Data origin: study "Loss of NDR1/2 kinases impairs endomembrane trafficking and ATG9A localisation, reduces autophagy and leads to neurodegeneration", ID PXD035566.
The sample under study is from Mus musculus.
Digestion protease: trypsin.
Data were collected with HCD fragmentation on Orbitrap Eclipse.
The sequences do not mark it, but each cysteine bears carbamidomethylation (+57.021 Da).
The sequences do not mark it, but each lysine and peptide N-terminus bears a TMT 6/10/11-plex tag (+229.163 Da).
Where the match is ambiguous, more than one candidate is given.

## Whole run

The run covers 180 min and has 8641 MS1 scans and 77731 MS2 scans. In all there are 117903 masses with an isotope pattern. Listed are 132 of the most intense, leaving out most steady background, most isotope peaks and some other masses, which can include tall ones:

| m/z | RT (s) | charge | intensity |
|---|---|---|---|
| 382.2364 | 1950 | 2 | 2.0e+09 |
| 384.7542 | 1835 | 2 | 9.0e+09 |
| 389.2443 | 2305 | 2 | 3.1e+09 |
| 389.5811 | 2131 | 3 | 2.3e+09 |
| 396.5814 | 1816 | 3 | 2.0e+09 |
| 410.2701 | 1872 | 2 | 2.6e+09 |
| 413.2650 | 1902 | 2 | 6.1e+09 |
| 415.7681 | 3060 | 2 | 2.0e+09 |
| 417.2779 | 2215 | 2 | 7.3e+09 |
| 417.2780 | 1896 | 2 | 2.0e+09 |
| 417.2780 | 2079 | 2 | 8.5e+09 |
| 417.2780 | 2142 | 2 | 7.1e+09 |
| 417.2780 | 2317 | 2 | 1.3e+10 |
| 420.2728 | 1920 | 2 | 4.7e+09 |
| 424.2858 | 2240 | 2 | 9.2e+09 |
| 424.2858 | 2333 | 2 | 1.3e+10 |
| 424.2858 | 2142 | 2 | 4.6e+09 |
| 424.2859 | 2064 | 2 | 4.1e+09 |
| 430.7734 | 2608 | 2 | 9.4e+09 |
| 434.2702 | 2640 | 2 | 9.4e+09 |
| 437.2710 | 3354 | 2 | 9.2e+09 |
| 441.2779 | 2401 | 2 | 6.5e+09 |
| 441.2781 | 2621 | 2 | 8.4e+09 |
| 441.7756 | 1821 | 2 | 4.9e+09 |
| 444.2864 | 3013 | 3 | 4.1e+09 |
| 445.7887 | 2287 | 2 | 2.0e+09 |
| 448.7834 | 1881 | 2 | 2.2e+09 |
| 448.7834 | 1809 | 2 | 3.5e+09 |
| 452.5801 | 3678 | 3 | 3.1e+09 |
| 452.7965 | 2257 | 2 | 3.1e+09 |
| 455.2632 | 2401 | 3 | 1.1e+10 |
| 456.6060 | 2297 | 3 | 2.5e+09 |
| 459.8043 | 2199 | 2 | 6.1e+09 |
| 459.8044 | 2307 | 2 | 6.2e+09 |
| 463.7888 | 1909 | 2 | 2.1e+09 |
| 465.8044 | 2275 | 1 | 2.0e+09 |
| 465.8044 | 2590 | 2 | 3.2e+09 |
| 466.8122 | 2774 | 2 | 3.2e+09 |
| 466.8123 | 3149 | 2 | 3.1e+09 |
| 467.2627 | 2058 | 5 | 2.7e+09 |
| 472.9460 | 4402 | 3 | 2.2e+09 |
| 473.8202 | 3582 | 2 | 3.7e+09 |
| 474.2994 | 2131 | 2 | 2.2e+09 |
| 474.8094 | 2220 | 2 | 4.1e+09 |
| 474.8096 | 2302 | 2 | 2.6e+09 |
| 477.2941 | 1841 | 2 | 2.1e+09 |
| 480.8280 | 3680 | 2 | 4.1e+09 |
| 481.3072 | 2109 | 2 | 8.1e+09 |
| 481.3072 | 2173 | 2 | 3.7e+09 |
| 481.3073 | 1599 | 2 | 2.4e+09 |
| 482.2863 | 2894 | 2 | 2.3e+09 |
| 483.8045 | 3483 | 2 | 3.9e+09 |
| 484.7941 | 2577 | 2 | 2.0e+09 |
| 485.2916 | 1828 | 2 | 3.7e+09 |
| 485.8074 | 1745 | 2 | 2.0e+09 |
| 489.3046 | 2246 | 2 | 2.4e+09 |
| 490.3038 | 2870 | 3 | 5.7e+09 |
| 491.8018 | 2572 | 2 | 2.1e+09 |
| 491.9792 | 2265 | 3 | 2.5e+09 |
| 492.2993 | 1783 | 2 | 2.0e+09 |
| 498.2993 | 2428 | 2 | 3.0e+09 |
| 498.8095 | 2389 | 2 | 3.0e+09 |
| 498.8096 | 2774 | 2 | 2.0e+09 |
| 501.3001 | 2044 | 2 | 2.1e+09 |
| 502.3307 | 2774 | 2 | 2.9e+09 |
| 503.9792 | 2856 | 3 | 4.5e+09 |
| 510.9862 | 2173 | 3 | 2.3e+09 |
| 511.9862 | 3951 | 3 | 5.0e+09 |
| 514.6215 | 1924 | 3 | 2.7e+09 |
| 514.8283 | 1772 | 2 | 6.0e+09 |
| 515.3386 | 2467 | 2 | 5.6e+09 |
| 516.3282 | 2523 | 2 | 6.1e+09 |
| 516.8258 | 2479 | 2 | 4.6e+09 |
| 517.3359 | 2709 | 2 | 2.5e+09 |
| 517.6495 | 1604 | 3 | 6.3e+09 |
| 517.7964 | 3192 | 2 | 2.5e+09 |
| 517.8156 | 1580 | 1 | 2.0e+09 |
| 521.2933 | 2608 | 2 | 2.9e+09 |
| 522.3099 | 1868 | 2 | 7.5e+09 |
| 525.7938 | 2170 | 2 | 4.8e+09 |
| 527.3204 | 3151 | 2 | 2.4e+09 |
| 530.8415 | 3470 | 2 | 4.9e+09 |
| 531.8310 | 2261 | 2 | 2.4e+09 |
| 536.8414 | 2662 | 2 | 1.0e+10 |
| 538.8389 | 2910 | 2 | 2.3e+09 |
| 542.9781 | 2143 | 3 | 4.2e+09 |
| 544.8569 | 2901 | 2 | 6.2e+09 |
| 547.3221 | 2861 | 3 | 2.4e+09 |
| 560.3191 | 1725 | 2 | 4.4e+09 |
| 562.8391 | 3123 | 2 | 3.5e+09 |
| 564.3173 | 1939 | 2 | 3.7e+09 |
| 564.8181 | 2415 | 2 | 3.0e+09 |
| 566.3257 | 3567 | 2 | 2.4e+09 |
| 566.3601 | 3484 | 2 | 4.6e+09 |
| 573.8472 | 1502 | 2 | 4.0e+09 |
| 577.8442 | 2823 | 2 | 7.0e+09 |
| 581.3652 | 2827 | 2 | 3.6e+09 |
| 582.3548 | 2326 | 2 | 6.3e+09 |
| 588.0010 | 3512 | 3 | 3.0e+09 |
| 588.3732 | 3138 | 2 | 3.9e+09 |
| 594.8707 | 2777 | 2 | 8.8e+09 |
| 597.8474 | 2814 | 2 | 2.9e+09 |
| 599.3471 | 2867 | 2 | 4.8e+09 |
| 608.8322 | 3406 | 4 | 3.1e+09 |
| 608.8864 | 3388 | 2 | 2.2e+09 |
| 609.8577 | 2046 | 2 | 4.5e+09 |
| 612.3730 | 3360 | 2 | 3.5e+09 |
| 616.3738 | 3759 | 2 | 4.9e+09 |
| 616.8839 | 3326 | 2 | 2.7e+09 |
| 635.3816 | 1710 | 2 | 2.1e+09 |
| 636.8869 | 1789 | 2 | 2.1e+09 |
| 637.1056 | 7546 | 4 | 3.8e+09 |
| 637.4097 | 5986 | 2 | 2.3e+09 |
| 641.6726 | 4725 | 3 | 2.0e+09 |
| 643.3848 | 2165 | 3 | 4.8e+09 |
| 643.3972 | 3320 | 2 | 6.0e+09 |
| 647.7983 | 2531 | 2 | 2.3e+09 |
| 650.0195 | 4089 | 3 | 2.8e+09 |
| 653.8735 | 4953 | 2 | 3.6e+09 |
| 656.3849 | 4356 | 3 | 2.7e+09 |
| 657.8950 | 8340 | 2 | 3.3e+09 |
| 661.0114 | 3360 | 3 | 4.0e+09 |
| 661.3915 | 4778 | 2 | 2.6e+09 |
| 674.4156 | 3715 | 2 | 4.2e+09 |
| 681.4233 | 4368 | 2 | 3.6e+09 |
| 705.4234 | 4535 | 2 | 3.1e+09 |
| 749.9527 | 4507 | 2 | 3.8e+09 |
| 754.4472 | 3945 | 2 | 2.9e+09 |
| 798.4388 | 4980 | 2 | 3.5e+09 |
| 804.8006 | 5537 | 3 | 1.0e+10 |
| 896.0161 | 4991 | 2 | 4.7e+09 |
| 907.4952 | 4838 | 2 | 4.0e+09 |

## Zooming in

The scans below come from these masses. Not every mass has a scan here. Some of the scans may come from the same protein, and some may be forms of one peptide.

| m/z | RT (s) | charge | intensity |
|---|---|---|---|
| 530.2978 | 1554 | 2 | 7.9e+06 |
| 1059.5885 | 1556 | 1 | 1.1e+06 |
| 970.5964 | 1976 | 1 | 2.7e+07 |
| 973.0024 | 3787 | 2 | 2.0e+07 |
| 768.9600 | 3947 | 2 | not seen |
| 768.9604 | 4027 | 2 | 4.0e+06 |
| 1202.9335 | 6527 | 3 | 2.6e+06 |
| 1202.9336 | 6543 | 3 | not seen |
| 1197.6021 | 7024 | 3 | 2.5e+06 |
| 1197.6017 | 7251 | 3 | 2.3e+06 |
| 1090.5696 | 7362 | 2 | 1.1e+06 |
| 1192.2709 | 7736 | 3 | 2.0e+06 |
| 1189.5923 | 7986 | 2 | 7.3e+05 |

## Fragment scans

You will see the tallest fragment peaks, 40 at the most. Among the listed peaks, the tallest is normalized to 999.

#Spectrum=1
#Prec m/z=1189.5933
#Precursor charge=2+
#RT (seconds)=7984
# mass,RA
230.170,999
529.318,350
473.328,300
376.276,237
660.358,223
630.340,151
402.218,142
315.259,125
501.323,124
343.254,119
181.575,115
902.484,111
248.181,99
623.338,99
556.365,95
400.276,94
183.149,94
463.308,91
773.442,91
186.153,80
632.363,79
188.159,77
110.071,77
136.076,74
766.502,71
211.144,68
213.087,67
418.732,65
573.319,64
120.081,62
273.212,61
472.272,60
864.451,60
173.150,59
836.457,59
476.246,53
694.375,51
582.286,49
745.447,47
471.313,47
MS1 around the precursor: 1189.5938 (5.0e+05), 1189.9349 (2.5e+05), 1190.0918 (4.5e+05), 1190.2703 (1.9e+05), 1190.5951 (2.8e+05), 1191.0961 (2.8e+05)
Best match: LGEMIETAYGENFACSK
Confidence: 0.99
Marked peaks: {"376.276": "y1", "463.308": "y2", "623.338": "y3", "694.375": "y4", "343.254": "b1", "400.276": "b2", "529.318": "b3", "660.358": "b4", "773.442": "b5", "902.484": "b6", "315.259": "a1", "501.323": "a3", "632.363": "a4", "745.447": "a5", "120.081": "immonium F", "136.076": "immonium Y", "230.170": "whole tag"}

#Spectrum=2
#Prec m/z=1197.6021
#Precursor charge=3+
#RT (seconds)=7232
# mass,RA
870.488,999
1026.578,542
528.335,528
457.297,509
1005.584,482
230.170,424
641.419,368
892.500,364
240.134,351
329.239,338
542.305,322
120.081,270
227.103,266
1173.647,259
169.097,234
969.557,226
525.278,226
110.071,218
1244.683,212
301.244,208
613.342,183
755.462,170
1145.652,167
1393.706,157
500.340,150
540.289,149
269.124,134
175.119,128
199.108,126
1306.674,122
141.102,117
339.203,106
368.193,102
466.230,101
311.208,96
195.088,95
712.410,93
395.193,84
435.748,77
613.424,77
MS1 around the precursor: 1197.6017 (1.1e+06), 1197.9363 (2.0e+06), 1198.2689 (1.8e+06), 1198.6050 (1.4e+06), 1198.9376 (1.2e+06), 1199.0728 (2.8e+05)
Best match: VQALNDVGFAPEPAAVMGHSGEDLPM[Oxidation]VAPGNVR
Confidence: 0.50
Other candidates: VQALNDVGFAPEPAAVM[Oxidation]GHSGEDLPMVAPGNVR [0.35]
Too few site-determining ions to place the modification firmly.
Marked peaks for the leading candidate: {"175.119": "y1", "542.305": "y5", "613.342": "y6", "712.410": "y7", "329.239": "b1", "457.297": "b2", "528.335": "b3", "641.419": "b4", "755.462": "b5", "870.488": "b6", "969.557": "b7", "1026.578": "b8", "1173.647": "b9", "1244.683": "b10", "525.278": "y5-17", "892.500": "y9-64", "1005.584": "y10-64", "1306.674": "y13-64", "1393.706": "y14-64", "301.244": "a1", "500.340": "a3", "613.424": "a4", "1145.652": "a9", "141.102": "AP-28 internal", "169.097": "AP internal", "195.088": "GH internal", "199.108": "PE-28 internal", "227.103": "PE internal", "240.134": "PAA internal", "269.124": "PGN internal", "339.203": "PAAV internal", "368.193": "PGNV internal", "395.193": "APEP internal", "466.230": "PEPAA internal", "110.071": "immonium H", "120.081": "immonium F", "230.170": "whole tag"}

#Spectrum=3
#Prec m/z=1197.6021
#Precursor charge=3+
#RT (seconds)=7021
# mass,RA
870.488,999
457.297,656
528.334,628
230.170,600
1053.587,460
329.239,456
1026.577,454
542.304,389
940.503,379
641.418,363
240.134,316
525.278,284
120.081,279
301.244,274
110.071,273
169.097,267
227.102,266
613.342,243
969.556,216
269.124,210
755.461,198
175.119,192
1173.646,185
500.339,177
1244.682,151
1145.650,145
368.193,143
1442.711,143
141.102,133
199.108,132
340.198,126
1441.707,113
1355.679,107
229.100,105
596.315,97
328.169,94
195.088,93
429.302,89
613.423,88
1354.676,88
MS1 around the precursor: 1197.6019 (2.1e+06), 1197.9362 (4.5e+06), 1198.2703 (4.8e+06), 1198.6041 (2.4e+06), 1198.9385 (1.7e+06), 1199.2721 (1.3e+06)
Best match: VQALNDVGFAPEPAAVM[Oxidation]GHSGEDLPMVAPGNVR
Confidence: 0.99
Marked peaks: {"175.119": "y1", "542.304": "y5", "613.342": "y6", "940.503": "y9", "1053.587": "y10", "1354.676": "y13", "1441.707": "y14", "329.239": "b1", "457.297": "b2", "528.334": "b3", "641.418": "b4", "755.461": "b5", "870.488": "b6", "969.556": "b7", "1026.577": "b8", "1173.646": "b9", "1244.682": "b10", "525.278": "y5-17", "596.315": "y6-17", "301.244": "a1", "429.302": "a2", "500.339": "a3", "613.423": "a4", "1145.650": "a9", "141.102": "AP-28 internal", "169.097": "AP internal", "195.088": "GH internal", "199.108": "PE-28 internal", "227.102": "PE internal", "229.100": "PM internal", "240.134": "PAA internal", "269.124": "PGN internal", "328.169": "PMV internal", "368.193": "PGNV internal", "110.071": "immonium H", "120.081": "immonium F", "230.170": "whole tag", "1355.679": "y13+i", "1442.711": "y14+i"}

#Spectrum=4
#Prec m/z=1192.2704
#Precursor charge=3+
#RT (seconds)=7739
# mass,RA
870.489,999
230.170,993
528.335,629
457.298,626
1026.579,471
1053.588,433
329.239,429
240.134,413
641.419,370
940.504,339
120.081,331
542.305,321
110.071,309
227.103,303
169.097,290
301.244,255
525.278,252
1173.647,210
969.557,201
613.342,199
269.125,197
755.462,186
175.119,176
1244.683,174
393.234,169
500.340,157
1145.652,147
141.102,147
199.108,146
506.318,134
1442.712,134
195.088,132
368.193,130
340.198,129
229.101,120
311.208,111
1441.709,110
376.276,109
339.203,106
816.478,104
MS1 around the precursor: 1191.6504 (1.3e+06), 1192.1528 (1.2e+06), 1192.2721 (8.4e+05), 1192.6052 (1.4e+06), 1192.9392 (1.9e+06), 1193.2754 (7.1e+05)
Compared with scan 3, the neutral mass is about 16.00 Da lighter. Recurring here: scan 3's b9, b10, y1, y5, y6, y9, y10 and y14.
Best match: VQALNDVGFAPEPAAVMGHSGEDLPMVAPGNVR
Confidence: 0.99
Marked peaks: {"175.119": "y1", "542.305": "y5", "613.342": "y6", "940.504": "y9", "1053.588": "y10", "1441.709": "y14", "329.239": "b1", "457.298": "b2", "528.335": "b3", "641.419": "b4", "755.462": "b5", "870.489": "b6", "969.557": "b7", "1026.579": "b8", "1173.647": "b9", "1244.683": "b10", "525.278": "y5-17", "301.244": "a1", "500.340": "a3", "1145.652": "a9", "141.102": "AP-28 internal", "169.097": "AP internal", "195.088": "GH internal", "199.108": "PE-28 internal", "227.103": "PE internal", "229.101": "PM internal", "240.134": "PAA internal", "269.125": "PGN internal", "339.203": "PAAV internal", "368.193": "PGNV internal", "110.071": "immonium H", "120.081": "immonium F", "230.170": "whole tag", "1442.712": "y14+i"}

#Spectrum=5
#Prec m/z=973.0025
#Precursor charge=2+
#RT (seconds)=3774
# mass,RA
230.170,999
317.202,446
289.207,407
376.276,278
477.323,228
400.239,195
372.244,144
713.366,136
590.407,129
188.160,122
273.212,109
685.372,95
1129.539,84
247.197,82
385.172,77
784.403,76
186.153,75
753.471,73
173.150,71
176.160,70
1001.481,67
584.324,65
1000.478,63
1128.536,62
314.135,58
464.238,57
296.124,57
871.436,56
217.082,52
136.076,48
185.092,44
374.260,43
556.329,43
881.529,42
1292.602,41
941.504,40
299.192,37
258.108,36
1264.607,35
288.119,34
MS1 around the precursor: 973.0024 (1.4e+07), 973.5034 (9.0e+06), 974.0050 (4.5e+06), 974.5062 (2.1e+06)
Best match: SM[Oxidation]PSEASEQYLTK
Confidence: 0.99
Marked peaks: {"376.276": "y1", "477.323": "y2", "590.407": "y3", "753.471": "y4", "881.529": "y5", "317.202": "b1", "464.238": "b2", "400.239": "b2-64", "584.324": "b4-64", "713.366": "b5-64", "784.403": "b6-64", "871.436": "b7-64", "1000.478": "b8-64", "1128.536": "b9-64", "289.207": "a1", "288.119": "SEA internal", "296.124": "PSE-18 internal", "314.135": "PSE internal", "385.172": "PSEA internal", "136.076": "immonium Y", "230.170": "whole tag", "1001.481": "b8-64+i", "1129.539": "b9-64+i"}

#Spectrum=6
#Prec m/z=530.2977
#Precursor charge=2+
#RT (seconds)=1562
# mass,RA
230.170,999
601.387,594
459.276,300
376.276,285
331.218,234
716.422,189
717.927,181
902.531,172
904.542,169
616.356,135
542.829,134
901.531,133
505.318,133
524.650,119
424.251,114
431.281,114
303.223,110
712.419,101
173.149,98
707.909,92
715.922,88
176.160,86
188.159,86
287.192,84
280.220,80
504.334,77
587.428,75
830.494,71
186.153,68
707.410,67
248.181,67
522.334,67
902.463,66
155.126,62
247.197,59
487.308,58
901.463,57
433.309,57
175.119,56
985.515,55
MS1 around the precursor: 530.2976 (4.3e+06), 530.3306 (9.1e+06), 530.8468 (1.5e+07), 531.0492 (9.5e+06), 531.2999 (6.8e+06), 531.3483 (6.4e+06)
Best match: GHLQGYR
Confidence: 0.90
Marked peaks: {"175.119": "y1", "287.192": "b1", "424.251": "b2", "230.170": "whole tag"}

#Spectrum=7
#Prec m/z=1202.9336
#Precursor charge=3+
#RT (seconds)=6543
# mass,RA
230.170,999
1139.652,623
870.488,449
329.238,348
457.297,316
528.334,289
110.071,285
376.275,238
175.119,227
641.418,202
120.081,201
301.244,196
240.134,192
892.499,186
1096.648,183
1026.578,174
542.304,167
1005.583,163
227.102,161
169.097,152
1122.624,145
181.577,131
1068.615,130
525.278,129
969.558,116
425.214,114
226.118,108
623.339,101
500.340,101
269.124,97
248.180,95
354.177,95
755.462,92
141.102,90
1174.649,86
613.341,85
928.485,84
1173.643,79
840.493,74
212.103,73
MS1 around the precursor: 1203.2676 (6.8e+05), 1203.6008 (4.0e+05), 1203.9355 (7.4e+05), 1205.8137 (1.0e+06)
Against scan 3, the neutral mass is about 15.99 Da heavier. The peaks in common include that scan's b5, b6, b7, b8, b9, y1, y5 and y6.
Best match: VQALNDVGFAPEPAAVM[Oxidation]GHSGEDLPM[Oxidation]VAPGNVR
Confidence: 0.90
Marked peaks: {"175.119": "y1", "542.304": "y5", "613.341": "y6", "329.238": "b1", "457.297": "b2", "528.334": "b3", "641.418": "b4", "755.462": "b5", "870.488": "b6", "969.558": "b7", "1026.578": "b8", "1173.643": "b9", "525.278": "y5-17", "892.499": "y9-64", "1005.583": "y10-64", "301.244": "a1", "500.340": "a3", "141.102": "AP-28 internal", "169.097": "AP internal", "226.118": "APG internal", "227.102": "PE internal", "240.134": "PAA internal", "269.124": "PGN internal", "110.071": "immonium H", "120.081": "immonium F", "230.170": "whole tag", "1174.649": "b9+i"}

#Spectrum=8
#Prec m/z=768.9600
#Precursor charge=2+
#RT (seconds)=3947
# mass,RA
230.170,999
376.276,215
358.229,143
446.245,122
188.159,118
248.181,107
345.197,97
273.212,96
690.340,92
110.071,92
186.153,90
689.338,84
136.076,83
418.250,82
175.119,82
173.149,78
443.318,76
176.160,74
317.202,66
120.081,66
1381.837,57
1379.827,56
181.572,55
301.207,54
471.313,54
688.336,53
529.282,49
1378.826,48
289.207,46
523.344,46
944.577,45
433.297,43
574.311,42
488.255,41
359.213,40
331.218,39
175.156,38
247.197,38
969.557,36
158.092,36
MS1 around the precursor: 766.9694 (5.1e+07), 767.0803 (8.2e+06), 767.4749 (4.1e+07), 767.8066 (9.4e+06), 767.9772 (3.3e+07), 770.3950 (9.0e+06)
Best match: AGIPPPDVGAGK
Confidence: 0.99
Marked peaks: {"376.276": "y1", "433.297": "y2", "969.557": "y8", "301.207": "b1", "358.229": "b2", "471.313": "b3", "273.212": "a1", "443.318": "a3", "230.170": "whole tag"}

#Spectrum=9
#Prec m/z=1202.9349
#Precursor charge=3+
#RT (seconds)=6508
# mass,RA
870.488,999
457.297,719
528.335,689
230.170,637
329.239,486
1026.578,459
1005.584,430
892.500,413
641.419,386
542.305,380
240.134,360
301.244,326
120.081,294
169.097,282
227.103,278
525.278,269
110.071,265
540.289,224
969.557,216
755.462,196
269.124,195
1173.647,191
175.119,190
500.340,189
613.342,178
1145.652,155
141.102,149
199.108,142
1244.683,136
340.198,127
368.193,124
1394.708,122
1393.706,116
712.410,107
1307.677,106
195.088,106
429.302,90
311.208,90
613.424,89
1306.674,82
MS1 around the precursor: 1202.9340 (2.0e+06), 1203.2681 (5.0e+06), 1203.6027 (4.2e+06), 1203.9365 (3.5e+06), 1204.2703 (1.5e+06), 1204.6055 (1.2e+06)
The same precursor as scan 7. The peaks in common include that scan's b5, b6, b7, b8, b9, y1, y5 and y6.
Best match: VQALNDVGFAPEPAAVM[Oxidation]GHSGEDLPM[Oxidation]VAPGNVR
Confidence: 0.90
Marked peaks: {"175.119": "y1", "542.305": "y5", "613.342": "y6", "712.410": "y7", "329.239": "b1", "457.297": "b2", "528.335": "b3", "641.419": "b4", "755.462": "b5", "870.488": "b6", "969.557": "b7", "1026.578": "b8", "1173.647": "b9", "1244.683": "b10", "525.278": "y5-17", "892.500": "y9-64", "1005.584": "y10-64", "1306.674": "y13-64", "1393.706": "y14-64", "301.244": "a1", "429.302": "a2", "500.340": "a3", "613.424": "a4", "1145.652": "a9", "141.102": "AP-28 internal", "169.097": "AP internal", "195.088": "GH internal", "199.108": "PE-28 internal", "227.103": "PE internal", "240.134": "PAA internal", "269.124": "PGN internal", "368.193": "PGNV internal", "110.071": "immonium H", "120.081": "immonium F", "230.170": "whole tag", "1307.677": "y13-64+i", "1394.708": "y14-64+i"}

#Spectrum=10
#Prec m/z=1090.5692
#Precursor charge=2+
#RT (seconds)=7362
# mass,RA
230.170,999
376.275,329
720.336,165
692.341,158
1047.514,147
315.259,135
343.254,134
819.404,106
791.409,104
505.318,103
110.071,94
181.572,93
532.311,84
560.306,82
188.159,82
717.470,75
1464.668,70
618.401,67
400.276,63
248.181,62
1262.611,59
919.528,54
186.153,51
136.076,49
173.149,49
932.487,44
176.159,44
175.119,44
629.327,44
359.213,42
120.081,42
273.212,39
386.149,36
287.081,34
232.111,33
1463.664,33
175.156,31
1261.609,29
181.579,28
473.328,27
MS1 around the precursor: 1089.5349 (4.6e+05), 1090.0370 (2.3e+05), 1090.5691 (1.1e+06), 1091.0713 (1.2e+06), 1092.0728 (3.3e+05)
Best match: LGCCVIDVDSDVLEK
Confidence: 0.99
Marked peaks: {"376.275": "y1", "505.318": "y2", "618.401": "y3", "717.470": "y4", "919.528": "y6", "343.254": "b1", "400.276": "b2", "560.306": "b3", "720.336": "b4", "819.404": "b5", "932.487": "b6", "1047.514": "b7", "1261.609": "b9", "1463.664": "b11", "315.259": "a1", "532.311": "a3", "692.341": "a4", "791.409": "a5", "230.170": "whole tag"}

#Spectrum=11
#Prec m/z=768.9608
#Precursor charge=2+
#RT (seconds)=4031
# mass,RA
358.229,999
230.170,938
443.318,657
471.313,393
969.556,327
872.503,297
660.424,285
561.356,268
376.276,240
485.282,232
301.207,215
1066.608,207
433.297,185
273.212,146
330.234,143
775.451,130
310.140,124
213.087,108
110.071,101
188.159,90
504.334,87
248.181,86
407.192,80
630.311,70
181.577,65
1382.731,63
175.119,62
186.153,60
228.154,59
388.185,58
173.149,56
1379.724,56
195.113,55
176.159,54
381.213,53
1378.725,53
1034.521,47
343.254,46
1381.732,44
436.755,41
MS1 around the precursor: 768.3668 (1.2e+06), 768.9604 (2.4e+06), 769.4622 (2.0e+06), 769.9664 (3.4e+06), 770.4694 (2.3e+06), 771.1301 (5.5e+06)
Same precursor as scan 8. Shared peaks include that scan's b1, b2, b3, y1, y2 and y8.
Best match: AGIPPPDVGAGK
Confidence: 0.99
Marked peaks: {"376.276": "y1", "433.297": "y2", "504.334": "y3", "561.356": "y4", "660.424": "y5", "775.451": "y6", "872.503": "y7", "436.755": "y7^2", "969.556": "y8", "485.282": "y8^2", "1066.608": "y9", "301.207": "b1", "358.229": "b2", "471.313": "b3", "273.212": "a1", "330.234": "a2", "443.318": "a3", "195.113": "PP internal", "213.087": "PD internal", "310.140": "PPD internal", "407.192": "PPPD internal", "230.170": "whole tag"}

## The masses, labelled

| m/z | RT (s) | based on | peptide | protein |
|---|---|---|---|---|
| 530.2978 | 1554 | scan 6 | GHLQGYR | Nrcam |
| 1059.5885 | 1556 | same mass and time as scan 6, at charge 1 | GHLQGYR | Nrcam |
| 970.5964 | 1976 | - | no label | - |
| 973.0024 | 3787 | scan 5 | SM[Oxidation]PSEASEQYLTK | Nrcam |
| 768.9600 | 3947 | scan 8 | AGIPPPDVGAGK | Nrcam |
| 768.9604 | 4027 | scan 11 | AGIPPPDVGAGK | Nrcam |
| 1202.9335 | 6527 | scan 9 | VQALNDVGFAPEPAAVM[Oxidation]GHSGEDLPM[Oxidation]VAPGNVR | Nrcam |
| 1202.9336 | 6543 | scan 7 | VQALNDVGFAPEPAAVM[Oxidation]GHSGEDLPM[Oxidation]VAPGNVR | Nrcam |
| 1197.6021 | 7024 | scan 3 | VQALNDVGFAPEPAAVM[Oxidation]GHSGEDLPMVAPGNVR | Nrcam |
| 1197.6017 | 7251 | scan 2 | VQALNDVGFAPEPAAVMGHSGEDLPM[Oxidation]VAPGNVR (site uncertain) | Nrcam |
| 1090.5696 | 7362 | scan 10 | LGCCVIDVDSDVLEK | Thnsl1 |
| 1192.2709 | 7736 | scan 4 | VQALNDVGFAPEPAAVMGHSGEDLPMVAPGNVR | Nrcam |
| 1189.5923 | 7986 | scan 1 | LGEMIETAYGENFACSK | Thnsl1 |

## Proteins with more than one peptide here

- Scans 1 and 10: 2 peptides of Threonine synthase-like 1 (Thnsl1, Q8BH55). These scans cover residues 79-93 and 310-326 of its 747 residues.
- Scans 2, 3, 4, 5, 6, 7, 8, 9 and 11: 4 peptides of Neuronal cell adhesion molecule (Nrcam, Q810U4). These scans cover residues 724-736, 815-847, 870-876 and 1045-1056 of its 1256 residues.